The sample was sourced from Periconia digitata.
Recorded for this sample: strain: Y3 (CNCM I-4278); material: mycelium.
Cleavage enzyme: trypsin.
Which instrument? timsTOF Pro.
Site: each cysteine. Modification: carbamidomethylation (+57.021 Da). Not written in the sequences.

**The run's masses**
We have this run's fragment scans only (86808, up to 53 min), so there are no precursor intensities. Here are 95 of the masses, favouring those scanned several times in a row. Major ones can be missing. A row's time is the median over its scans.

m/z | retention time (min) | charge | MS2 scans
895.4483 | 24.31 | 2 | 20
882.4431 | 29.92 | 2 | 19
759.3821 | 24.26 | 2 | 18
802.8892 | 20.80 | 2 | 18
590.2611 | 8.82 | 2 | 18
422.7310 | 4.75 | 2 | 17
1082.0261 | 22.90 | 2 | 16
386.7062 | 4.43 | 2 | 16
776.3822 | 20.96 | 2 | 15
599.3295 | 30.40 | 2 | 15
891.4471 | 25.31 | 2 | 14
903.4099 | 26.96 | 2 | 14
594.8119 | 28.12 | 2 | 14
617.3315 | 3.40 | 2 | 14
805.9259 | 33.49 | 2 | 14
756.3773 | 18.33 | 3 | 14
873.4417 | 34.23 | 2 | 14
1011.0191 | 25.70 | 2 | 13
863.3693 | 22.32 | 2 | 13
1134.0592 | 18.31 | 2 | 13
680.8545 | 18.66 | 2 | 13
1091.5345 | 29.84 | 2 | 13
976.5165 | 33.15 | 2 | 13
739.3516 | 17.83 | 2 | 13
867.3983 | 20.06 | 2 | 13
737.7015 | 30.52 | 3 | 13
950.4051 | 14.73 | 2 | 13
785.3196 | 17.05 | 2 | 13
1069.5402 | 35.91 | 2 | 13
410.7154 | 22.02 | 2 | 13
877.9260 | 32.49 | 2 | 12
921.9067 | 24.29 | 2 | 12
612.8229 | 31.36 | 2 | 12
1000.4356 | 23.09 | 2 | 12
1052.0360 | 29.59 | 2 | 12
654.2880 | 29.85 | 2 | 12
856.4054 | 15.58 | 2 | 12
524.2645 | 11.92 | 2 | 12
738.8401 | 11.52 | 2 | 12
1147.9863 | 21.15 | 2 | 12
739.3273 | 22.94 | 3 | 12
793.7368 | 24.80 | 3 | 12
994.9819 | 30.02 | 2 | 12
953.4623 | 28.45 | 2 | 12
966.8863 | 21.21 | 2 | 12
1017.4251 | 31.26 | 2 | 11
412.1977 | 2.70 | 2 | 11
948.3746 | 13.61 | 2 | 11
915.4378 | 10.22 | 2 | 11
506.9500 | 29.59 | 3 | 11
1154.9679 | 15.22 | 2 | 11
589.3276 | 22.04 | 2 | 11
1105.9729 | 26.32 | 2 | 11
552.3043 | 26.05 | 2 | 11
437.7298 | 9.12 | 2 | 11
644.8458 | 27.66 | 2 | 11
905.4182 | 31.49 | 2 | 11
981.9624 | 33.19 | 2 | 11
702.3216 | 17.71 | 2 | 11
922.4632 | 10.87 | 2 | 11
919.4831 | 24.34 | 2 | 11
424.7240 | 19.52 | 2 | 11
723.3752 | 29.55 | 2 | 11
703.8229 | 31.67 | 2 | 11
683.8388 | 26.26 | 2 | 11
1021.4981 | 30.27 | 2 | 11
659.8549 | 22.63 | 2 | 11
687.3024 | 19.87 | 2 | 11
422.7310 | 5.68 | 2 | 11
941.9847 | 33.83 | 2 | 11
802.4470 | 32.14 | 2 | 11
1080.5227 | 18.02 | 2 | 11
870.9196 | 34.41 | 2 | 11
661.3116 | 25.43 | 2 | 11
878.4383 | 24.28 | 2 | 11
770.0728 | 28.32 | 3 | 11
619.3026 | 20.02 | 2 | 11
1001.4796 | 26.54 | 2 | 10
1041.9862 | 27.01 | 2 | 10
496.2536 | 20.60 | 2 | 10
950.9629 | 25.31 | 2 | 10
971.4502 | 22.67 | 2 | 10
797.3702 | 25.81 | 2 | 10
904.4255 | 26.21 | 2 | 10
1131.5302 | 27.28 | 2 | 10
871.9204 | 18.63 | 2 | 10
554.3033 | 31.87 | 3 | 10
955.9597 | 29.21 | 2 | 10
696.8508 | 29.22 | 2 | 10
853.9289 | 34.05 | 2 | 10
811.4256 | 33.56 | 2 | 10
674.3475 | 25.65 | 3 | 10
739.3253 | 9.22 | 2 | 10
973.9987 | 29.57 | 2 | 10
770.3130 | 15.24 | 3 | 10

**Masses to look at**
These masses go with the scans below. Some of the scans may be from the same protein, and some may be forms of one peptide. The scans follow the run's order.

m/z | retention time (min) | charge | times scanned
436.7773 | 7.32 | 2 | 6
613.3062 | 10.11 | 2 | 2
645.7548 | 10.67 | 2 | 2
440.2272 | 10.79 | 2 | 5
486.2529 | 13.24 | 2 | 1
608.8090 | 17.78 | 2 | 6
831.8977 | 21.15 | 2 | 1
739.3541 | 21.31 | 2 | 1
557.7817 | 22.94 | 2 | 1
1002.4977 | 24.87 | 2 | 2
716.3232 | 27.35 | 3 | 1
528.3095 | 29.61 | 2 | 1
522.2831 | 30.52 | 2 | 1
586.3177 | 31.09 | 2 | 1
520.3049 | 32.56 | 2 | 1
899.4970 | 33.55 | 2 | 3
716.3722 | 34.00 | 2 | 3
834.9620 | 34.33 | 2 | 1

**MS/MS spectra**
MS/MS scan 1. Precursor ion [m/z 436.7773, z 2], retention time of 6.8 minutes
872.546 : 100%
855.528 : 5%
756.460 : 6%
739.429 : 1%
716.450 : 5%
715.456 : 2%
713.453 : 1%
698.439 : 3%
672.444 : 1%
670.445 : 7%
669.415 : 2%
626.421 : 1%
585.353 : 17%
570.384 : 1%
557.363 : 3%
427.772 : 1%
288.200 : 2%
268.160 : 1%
Proposed peptides: unidentified

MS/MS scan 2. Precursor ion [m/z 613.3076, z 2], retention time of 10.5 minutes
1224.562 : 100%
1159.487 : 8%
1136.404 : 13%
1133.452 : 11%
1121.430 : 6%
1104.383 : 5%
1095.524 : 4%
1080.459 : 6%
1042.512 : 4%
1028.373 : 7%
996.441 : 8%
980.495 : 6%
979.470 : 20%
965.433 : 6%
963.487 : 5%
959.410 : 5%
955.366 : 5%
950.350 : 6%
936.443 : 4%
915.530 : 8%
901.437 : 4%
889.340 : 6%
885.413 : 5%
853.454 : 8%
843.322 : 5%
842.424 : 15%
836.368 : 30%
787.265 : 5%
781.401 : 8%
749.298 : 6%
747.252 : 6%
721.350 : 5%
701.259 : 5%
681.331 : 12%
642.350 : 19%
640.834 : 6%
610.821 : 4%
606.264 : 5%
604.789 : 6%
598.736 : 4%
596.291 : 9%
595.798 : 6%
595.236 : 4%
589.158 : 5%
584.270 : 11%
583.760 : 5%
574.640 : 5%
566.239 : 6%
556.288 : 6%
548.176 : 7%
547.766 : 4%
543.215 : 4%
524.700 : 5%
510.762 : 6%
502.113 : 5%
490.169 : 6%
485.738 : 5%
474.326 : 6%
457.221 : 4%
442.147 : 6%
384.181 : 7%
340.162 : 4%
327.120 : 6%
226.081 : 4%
Proposed peptides:
1. SPAQAEPPSSVR, probable
From: Uncharacterized protein (PDIGIT_LOCUS10485, A0A9W4UIT7)
Peaks accounted for:
384.181	b4+
485.738	y9++
584.270	b6+
604.789	prec-NH3++
642.350	y6+
681.331	b7+
842.424	y8+

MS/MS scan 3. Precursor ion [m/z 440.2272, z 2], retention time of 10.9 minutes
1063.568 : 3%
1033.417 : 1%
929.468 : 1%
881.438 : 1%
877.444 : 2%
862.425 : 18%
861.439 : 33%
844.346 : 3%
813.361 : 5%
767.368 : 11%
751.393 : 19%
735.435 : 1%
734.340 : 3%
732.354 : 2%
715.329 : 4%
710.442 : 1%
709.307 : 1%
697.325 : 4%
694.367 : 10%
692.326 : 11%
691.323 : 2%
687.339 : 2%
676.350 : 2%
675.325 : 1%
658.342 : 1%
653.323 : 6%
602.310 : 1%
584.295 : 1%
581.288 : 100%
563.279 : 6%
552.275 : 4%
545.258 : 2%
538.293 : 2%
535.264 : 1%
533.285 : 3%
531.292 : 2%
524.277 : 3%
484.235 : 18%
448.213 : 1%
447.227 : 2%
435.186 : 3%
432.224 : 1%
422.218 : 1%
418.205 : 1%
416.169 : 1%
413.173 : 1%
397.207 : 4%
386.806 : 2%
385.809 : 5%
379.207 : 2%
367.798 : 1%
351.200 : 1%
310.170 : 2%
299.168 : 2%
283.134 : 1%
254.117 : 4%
Proposed peptides:
1. QGIPSSYK, confident
From: Uncharacterized protein (PDIGIT_LOCUS628, A0A9W4XGE9)
Peaks accounted for:
299.168	b3+
310.170	y2+
397.207	y3+
435.186	internal PSSY
484.235	y4+
552.275	b6-H2O+
563.279	y5-H2O+
581.288	y5+
676.350	y6-H2O+
694.367	y6+
715.329	b7-H2O+
751.393	y7+

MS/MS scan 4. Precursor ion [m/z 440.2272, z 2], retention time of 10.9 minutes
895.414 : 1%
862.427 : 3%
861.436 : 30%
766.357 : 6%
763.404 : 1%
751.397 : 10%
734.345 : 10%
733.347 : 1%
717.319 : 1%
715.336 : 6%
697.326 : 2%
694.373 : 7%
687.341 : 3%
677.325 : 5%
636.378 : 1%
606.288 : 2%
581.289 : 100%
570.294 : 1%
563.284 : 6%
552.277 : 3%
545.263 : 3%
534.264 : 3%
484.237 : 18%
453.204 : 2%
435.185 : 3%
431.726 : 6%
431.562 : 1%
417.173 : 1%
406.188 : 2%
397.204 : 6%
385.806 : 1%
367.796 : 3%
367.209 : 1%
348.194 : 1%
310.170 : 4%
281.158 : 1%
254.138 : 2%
Same precursor as scan 3 and at about the same time. Shared peaks include scan 3's y2+, y3+, y4+, y5+, y6+ and y7+.
Proposed peptides:
1. QGIPSSYK, confident
From: Uncharacterized protein (PDIGIT_LOCUS628, A0A9W4XGE9)
Peaks accounted for:
281.158	b3-H2O+
310.170	y2+
397.204	y3+
435.185	internal PSSY
484.237	y4+
552.277	b6-H2O+
563.284	y5-H2O+
581.289	y5+
694.373	y6+
715.336	b7-H2O+
733.347	b7+
751.397	y7+

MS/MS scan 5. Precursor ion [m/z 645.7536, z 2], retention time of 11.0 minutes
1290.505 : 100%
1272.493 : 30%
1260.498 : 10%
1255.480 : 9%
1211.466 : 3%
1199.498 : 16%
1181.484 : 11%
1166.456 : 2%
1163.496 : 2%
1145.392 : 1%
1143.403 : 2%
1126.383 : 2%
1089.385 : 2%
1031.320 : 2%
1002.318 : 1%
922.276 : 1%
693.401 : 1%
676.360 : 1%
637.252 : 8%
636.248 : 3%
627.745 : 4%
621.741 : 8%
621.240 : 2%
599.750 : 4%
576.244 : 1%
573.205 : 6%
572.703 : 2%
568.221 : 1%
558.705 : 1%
Proposed peptides: no reliable match

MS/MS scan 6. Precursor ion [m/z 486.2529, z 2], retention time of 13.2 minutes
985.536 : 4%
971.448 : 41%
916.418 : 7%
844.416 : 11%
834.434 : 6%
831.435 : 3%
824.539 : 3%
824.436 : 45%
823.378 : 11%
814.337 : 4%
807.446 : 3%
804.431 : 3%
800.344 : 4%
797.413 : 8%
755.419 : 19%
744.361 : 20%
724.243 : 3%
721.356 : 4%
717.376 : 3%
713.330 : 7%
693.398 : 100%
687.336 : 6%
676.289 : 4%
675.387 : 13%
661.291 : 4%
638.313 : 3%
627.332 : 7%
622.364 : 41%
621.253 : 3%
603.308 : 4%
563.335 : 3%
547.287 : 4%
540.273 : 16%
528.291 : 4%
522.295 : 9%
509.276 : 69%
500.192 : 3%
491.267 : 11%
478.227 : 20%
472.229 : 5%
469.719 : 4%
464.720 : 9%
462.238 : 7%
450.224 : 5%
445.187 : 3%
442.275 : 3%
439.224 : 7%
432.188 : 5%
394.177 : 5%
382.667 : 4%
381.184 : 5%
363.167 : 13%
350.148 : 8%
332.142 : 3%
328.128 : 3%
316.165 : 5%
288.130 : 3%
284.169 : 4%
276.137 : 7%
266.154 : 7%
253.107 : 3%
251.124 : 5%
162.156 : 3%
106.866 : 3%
Proposed peptides:
1. FMALPQHK, confident
From: UBC core domain-containing protein (PDIGIT_LOCUS803, A0A9W4U1N5)
Peaks accounted for:
284.169	y2+
316.165	internal MAL
332.142	b3-H2O+
350.148	b3+
491.267	y4-H2O+
509.276	y4+
622.364	y5+
693.398	y6+
824.436	y7+

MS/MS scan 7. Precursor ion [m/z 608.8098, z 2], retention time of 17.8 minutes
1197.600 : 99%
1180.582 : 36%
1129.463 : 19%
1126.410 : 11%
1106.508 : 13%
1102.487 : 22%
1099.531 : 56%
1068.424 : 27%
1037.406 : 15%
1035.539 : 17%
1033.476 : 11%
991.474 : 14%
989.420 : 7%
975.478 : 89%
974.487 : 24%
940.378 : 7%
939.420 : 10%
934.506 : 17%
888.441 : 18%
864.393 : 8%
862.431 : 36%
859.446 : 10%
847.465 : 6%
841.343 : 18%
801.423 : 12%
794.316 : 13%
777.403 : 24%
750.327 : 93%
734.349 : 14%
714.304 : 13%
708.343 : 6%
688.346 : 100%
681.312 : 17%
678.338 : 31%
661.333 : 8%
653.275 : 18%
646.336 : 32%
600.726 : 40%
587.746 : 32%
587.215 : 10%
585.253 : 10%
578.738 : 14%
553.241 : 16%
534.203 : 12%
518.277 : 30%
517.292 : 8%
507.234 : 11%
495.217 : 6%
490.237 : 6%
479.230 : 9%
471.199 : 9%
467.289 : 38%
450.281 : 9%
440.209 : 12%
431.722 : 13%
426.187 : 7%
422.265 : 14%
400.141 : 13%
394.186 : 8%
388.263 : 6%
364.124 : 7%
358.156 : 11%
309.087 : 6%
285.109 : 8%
Proposed peptides:
1. KLPQPPEGSTY, confident
From: UBC core domain-containing protein (PDIGIT_LOCUS803, A0A9W4U1N5)
Peaks accounted for:
467.289	b4+
518.277	b10++
653.275	y6+
750.327	y7+
847.465	b8+
934.506	b9+
1035.539	b10+

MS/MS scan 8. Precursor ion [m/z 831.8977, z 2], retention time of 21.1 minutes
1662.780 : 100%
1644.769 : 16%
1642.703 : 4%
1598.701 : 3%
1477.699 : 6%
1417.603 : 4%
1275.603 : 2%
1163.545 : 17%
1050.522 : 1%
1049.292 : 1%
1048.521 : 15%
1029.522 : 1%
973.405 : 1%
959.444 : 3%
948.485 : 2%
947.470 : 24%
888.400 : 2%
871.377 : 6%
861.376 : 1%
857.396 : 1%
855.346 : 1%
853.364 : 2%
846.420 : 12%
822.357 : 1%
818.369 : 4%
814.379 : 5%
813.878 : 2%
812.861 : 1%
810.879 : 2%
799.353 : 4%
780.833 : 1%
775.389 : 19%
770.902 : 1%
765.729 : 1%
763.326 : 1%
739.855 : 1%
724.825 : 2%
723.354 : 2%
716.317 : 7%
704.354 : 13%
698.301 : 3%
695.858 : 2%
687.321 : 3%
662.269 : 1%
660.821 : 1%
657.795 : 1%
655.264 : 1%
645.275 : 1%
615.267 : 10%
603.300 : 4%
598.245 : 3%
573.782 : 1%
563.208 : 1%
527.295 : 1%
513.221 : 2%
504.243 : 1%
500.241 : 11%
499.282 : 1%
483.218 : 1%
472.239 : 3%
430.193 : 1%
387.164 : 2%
Proposed peptides:
1. ANSNLDTTAATEDLAR, confident
From: 2-dehydropantoate 2-reductase (PDIGIT_LOCUS8525, A0A9W4UJK6)
Peaks accounted for:
387.164	b4+
430.193	internal SNLD
483.218	b5-NH3+
500.241	b5+
598.245	b6-NH3+
603.300	y5+
615.267	b6+
687.321	y6-NH3+
698.301	b7-H2O+
704.354	y6+
716.317	b7+
775.389	y7+
799.353	b8-H2O+
846.420	y8+
871.377	b9-NH3+
888.400	b9+
947.470	y9+
959.444	b10+
1048.521	y10+
1163.545	y11+
1477.699	y14+
1662.780	prec+

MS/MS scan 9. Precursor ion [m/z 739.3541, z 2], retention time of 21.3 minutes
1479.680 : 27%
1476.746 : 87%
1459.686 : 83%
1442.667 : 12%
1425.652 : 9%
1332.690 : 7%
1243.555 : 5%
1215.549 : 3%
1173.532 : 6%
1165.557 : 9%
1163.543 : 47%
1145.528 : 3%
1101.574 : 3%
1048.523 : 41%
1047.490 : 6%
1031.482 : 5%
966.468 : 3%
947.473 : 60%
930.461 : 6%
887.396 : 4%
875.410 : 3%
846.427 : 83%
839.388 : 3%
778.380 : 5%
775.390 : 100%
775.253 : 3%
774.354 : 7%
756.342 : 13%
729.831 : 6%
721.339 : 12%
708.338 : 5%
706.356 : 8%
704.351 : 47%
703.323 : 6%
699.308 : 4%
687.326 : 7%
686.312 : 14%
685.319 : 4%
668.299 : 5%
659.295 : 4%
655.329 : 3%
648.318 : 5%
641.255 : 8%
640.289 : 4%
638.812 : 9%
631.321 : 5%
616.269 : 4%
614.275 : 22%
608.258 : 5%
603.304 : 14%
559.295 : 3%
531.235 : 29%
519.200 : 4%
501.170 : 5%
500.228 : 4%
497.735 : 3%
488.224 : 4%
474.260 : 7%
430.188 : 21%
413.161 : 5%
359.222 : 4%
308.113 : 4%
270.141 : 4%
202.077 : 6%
Compared with scan 8, the neutral mass is about 185.09 Da lighter. The peaks in common include scan 8's y5+, y6+, y7+, y8+, y9+, y10+ and y11+. Moved by the same mass: that scan's b4+ to 202.077 (b2+ here), b6+ to 430.188 (b4+ here), b7+ to 531.235 (b5+ here), b9+ to 703.323 (b7+ here), b10+ to 774.354 (b8+ here).
Proposed peptides:
1. SNLDTTAATEDLAR, confident
From: 2-dehydropantoate 2-reductase (PDIGIT_LOCUS8525, A0A9W4UJK6)
Peaks accounted for:
202.077	b2+
413.161	b4-NH3+
430.188	b4+
474.260	y4+
531.235	b5+
603.304	y5+
614.275	b6-H2O+
638.812	y12++
685.319	b7-H2O+
687.326	y6-NH3+
703.323	b7+
704.351	y6+
756.342	b8-H2O+
774.354	b8+
775.390	y7+
846.427	y8+
875.410	b9+
930.461	y9-NH3+
947.473	y9+
1031.482	y10-NH3+
1048.523	y10+
1145.528	y11-H2O+
1163.543	y11+
1215.549	b12-NH3+

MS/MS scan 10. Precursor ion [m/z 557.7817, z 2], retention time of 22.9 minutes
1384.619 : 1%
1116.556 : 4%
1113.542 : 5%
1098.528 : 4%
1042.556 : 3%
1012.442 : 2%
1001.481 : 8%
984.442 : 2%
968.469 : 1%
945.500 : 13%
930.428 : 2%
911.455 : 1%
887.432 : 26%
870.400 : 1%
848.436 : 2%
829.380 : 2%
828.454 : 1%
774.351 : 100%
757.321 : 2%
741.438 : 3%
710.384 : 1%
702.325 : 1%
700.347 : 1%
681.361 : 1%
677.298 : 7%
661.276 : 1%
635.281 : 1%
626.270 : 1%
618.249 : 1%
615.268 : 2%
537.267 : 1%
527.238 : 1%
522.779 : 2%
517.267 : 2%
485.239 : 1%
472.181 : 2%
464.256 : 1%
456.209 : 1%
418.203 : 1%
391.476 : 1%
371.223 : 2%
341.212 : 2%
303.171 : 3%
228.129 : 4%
Proposed peptides:
1. INLPCVDQR, confident
From: UBC core domain-containing protein (PDIGIT_LOCUS803, A0A9W4U1N5)
Peaks accounted for:
228.129	b2+
303.171	y2+
341.212	b3+
418.203	y3+
472.181	internal PCVD
517.267	y4+
677.298	y5+
757.321	y6-NH3+
774.351	y6+
870.400	y7-NH3+
887.432	y7+
984.442	y8-NH3+
1001.481	y8+

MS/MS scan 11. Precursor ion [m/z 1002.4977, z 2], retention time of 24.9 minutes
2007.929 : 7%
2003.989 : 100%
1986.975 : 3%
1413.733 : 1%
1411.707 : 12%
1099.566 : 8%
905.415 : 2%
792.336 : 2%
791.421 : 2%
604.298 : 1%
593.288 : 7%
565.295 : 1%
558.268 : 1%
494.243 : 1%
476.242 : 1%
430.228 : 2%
Proposed peptides: not identified

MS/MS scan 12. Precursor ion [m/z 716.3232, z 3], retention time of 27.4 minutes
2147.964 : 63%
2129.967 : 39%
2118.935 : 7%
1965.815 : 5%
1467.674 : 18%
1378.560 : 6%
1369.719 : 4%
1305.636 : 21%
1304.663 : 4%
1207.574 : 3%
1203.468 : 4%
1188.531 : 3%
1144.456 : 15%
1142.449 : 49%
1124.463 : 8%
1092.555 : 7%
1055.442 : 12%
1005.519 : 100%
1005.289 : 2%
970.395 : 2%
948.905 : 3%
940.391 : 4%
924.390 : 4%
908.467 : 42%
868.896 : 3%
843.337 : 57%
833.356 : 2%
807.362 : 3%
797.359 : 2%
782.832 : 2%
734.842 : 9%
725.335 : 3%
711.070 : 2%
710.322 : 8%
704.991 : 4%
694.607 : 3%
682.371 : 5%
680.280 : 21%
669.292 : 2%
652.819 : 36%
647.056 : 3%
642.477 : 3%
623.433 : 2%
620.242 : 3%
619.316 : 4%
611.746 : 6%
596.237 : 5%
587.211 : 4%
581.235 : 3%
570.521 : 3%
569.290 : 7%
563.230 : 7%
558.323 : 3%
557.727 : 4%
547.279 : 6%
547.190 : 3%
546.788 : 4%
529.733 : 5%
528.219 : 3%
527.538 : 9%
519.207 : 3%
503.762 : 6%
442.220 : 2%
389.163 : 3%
Proposed peptides:
1. IHCGPDYPDSPPEISFTSK, confident
From: UBC core domain-containing protein (PDIGIT_LOCUS803, A0A9W4U1N5)
Peaks accounted for:
519.207	b9-H2O++
528.219	b9++
546.788	y10++
569.290	y5+
652.819	y12++
680.280	b6+
682.371	y6+
710.322	prec-H2O+++
725.335	y13-H2O++
833.356	b15++
843.337	b7+
868.896	y16++
908.467	y8+
940.391	b8+
948.905	y17++
1005.519	y9+
1055.442	b9+
1092.555	y10+
1124.463	b10-H2O+
1142.449	b10+
1207.574	y11+
1467.674	y13+

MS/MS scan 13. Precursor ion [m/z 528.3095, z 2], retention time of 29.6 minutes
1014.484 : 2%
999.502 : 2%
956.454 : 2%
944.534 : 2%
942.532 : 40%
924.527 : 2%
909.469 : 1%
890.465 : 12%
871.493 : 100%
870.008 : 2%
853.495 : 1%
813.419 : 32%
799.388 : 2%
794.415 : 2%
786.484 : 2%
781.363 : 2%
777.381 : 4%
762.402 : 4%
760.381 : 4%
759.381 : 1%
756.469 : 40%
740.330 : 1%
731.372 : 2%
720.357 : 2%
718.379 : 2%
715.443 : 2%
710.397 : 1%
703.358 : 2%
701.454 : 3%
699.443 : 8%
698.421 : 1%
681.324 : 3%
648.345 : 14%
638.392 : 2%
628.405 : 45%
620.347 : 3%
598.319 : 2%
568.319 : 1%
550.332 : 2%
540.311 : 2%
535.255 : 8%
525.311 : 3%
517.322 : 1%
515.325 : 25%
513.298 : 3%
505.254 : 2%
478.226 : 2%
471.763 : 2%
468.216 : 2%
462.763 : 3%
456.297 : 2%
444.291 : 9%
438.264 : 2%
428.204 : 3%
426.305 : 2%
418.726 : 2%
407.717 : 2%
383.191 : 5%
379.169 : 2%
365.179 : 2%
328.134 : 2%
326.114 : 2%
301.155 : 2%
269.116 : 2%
Proposed peptides:
1. LADGALAGLVR, confident
From: 2-dehydropantoate 2-reductase (PDIGIT_LOCUS8525, A0A9W4UJK6)
Peaks accounted for:
428.204	b5+
444.291	y4+
462.763	y10-H2O++
471.763	y10++
515.325	y5+
628.405	y6+
699.443	y7+
756.469	y8+
853.495	y9-H2O+
871.493	y9+
924.527	y10-H2O+
942.532	y10+

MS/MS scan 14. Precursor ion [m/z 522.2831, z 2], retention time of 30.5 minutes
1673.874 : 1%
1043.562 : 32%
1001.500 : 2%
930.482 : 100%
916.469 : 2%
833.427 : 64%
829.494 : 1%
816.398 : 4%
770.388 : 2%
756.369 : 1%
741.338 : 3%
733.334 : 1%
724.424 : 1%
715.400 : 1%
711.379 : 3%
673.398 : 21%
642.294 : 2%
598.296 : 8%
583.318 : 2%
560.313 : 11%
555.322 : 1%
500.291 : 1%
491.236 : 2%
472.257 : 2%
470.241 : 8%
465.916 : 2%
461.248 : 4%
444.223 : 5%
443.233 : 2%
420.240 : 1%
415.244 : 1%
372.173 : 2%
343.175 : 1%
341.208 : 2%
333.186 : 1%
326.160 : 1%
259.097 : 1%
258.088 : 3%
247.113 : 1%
Proposed peptides:
1. LPCLVQWK, confident
From: UBC core domain-containing protein (PDIGIT_LOCUS803, A0A9W4U1N5)
Peaks accounted for:
258.088	internal PC
333.186	y2+
343.175	a3+
443.233	y3-H2O+
444.223	y3-NH3+
461.248	y3+
470.241	internal PCLV
560.313	y4+
583.318	b5+
598.296	internal PCLVQ
673.398	y5+
711.379	b6+
816.398	y6-NH3+
833.427	y6+
930.482	y7+
1043.562	prec+

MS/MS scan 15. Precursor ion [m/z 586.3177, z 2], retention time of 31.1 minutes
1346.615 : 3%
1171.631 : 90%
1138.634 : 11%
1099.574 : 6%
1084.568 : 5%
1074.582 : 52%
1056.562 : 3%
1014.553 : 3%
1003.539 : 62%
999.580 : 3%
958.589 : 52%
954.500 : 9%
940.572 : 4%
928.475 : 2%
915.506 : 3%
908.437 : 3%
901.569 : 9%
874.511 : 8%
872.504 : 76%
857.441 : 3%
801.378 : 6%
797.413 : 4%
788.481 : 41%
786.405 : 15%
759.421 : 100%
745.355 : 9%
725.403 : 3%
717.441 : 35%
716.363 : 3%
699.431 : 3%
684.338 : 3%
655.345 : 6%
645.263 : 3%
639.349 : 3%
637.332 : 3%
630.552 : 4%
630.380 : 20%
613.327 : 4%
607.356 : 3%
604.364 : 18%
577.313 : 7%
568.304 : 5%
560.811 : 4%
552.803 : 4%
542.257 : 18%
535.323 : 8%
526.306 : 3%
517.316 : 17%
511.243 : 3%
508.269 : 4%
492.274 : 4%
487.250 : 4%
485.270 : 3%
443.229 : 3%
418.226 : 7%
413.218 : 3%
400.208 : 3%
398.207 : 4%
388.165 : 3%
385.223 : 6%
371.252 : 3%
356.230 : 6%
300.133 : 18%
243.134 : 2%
Proposed peptides:
1. PAMLEIVEAAK, confident
From: 2-dehydropantoate 2-reductase (PDIGIT_LOCUS8525, A0A9W4UJK6)
Peaks accounted for:
243.134	internal LE
300.133	b3+
385.223	a4+
413.218	b4+
418.226	y4+
542.257	b5+
577.313	prec-H2O++
630.380	y6+
637.332	b6-H2O+
655.345	b6+
759.421	y7+
872.504	y8+
954.500	b9+
1003.539	y9+
1056.562	y10-H2O+
1074.582	y10+
1171.631	prec+

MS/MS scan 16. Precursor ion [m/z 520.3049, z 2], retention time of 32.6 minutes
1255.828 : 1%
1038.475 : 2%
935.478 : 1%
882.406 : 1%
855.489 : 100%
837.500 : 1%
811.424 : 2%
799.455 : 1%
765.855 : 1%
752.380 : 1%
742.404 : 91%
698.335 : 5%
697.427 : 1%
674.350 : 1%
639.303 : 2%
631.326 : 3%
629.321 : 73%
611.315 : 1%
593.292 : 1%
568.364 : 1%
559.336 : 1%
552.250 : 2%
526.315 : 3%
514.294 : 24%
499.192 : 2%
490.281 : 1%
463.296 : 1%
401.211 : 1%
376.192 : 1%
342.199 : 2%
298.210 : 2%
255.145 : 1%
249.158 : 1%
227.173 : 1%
Proposed peptides:
1. AILLDLEPR, confident
From: Tubulin gamma chain (PDIGIT_LOCUS5406, A0A9W4UDM0)
Peaks accounted for:
227.173	internal IL
255.145	y2-NH3+
298.210	b3+
342.199	internal LLD
401.211	y3+
514.294	y4+
526.315	b5+
611.315	y5-H2O+
629.321	y5+
742.404	y6+
855.489	y7+

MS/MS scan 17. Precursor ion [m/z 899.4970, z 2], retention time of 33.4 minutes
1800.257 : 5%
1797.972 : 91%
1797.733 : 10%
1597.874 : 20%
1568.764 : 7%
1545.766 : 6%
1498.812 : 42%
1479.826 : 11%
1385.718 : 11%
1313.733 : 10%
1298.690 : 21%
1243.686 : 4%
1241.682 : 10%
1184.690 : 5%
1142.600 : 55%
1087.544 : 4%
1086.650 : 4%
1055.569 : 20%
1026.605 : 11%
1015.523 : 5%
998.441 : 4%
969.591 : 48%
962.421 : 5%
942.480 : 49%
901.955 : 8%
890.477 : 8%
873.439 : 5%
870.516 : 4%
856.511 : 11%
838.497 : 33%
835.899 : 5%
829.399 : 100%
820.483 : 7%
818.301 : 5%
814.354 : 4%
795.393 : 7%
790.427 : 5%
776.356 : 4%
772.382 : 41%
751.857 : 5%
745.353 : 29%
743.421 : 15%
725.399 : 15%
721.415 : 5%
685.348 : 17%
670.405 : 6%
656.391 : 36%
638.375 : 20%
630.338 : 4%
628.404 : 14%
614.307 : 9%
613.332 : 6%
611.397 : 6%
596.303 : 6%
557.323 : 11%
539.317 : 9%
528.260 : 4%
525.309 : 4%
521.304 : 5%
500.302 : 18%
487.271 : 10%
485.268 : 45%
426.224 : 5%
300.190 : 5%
Proposed peptides:
1. TVVLSGVSLIGSAEPSPGK, confident
From: 2-dehydropantoate 2-reductase (PDIGIT_LOCUS8525, A0A9W4UJK6)
Peaks accounted for:
300.190	b3+
485.268	y5+
500.302	b5+
539.317	b6-H2O+
557.323	b6+
596.303	y6-H2O+
614.307	y6+
638.375	b7-H2O+
656.391	b7+
685.348	y7+
743.421	b8+
772.382	y8+
790.427	y17-H2O++
829.399	y9+
838.497	b9-H2O+
856.511	b9+
890.477	prec-H2O++
942.480	y10+
969.591	b10+
1026.605	b11+
1055.569	y11+
1142.600	y12+
1184.690	b13+
1241.682	y13+
1298.690	y14+
1313.733	b14+
1385.718	y15+
1479.826	b16-H2O+
1498.812	y16+
1597.874	y17+

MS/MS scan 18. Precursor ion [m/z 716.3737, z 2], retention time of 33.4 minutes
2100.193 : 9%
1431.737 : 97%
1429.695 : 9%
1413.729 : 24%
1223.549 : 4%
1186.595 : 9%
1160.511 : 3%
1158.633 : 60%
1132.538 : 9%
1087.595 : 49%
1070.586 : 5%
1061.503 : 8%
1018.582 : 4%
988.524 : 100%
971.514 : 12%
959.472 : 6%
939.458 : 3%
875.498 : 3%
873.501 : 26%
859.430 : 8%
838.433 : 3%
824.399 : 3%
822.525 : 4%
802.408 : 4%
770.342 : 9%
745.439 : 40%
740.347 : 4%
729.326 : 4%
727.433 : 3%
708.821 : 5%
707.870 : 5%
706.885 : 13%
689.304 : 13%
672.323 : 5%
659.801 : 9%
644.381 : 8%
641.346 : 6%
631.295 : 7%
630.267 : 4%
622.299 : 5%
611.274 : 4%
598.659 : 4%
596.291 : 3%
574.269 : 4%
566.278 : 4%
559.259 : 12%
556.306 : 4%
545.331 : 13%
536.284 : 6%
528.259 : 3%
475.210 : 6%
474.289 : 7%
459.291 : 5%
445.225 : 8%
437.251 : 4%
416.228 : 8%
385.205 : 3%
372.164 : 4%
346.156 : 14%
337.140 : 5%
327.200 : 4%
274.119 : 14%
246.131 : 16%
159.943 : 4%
Proposed peptides:
1. CLAVDQTVADLVK, confident
From: Uncharacterized protein (PDIGIT_LOCUS628, A0A9W4XGE9)
Peaks accounted for:
246.131	a2+
274.119	b2+
437.251	y8++
474.289	y4+
545.331	y5+
559.259	b5+
707.870	prec-NH3++
727.433	y7-H2O+
745.439	y7+
770.342	b7-H2O+
873.501	y8+
971.514	y9-NH3+
988.524	y9+
1070.586	y10-NH3+
1087.595	y10+
1158.633	y11+
1186.595	b11+
1431.737	prec+

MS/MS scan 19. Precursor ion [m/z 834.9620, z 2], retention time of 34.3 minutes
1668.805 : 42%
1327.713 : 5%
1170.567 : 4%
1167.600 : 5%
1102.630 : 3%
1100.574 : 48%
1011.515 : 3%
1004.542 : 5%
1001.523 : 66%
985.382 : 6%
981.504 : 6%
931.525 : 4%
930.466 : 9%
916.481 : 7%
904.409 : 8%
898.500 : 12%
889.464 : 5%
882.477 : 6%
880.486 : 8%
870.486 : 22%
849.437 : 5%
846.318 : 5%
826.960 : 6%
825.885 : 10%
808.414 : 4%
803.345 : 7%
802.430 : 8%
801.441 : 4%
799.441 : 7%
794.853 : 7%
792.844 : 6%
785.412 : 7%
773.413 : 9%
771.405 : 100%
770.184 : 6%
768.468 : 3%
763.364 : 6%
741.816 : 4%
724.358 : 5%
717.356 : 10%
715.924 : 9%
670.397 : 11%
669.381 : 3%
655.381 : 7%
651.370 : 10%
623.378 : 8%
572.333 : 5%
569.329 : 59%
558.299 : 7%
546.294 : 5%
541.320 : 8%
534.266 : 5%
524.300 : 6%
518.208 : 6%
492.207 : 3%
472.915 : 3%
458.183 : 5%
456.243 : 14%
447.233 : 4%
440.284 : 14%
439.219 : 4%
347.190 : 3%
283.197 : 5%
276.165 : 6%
Proposed peptides:
1. EIVNIVMVPQVGNTR, probable
From: MPN domain-containing protein (PDIGIT_LOCUS7722, A0A9W4UFA5)
Peaks accounted for:
276.165	y2+
439.219	b4-NH3+
440.284	internal IVNI
447.233	y4+
456.243	b4+
546.294	y5+
569.329	b5+
651.370	b6-NH3+
771.405	y7+
799.441	b7+
870.486	y8+
880.486	b8-H2O+
898.500	b8+
1001.523	y9+
1100.574	y10+
1327.713	y12+

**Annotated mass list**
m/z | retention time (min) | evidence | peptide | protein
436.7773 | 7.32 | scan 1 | unknown | -
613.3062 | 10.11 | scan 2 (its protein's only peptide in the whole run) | SPAQAEPPSSVR | Uncharacterized protein (A0A9W4UIT7) (rests on one peptide)
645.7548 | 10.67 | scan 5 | unknown | -
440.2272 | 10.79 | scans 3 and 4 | QGIPSSYK | Uncharacterized protein (A0A9W4XGE9)
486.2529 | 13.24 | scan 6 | FMALPQHK | UBC core domain-containing protein (A0A9W4U1N5)
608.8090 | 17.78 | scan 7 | KLPQPPEGSTY | UBC core domain-containing protein (A0A9W4U1N5)
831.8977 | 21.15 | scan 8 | ANSNLDTTAATEDLAR | 2-dehydropantoate 2-reductase (A0A9W4UJK6)
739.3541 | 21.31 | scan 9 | SNLDTTAATEDLAR | 2-dehydropantoate 2-reductase (A0A9W4UJK6)
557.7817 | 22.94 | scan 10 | INLPCVDQR | UBC core domain-containing protein (A0A9W4U1N5)
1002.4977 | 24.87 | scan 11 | unknown | -
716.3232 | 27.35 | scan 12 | IHCGPDYPDSPPEISFTSK | UBC core domain-containing protein (A0A9W4U1N5)
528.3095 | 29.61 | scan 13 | LADGALAGLVR | 2-dehydropantoate 2-reductase (A0A9W4UJK6)
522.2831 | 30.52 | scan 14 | LPCLVQWK | UBC core domain-containing protein (A0A9W4U1N5)
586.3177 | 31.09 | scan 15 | PAMLEIVEAAK | 2-dehydropantoate 2-reductase (A0A9W4UJK6)
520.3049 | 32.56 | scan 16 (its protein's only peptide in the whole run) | AILLDLEPR | Tubulin gamma chain (A0A9W4UDM0) (rests on one peptide)
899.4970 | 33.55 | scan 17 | TVVLSGVSLIGSAEPSPGK | 2-dehydropantoate 2-reductase (A0A9W4UJK6)
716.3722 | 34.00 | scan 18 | CLAVDQTVADLVK | Uncharacterized protein (A0A9W4XGE9)
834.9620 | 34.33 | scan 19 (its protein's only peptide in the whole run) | EIVNIVMVPQVGNTR | MPN domain-containing protein (A0A9W4UFA5) (rests on one peptide)

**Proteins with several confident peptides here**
- Scans 3, 4 and 18: 2 peptides of Uncharacterized protein (PDIGIT_LOCUS628, A0A9W4XGE9). These scans cover residues 43-50 and 73-85 of its 167 residues.
- Scans 6, 7, 10, 12 and 14: 5 peptides of UBC core domain-containing protein (PDIGIT_LOCUS803, A0A9W4U1N5). These scans cover residues 63-90, 99-106 and 121-139 of its 139 residues.
- Scans 8, 9, 13, 15 and 17: 5 peptides of 2-dehydropantoate 2-reductase (PDIGIT_LOCUS8525, A0A9W4UJK6). These scans cover residues 136-154, 169-184 and 234-255 of its 348 residues.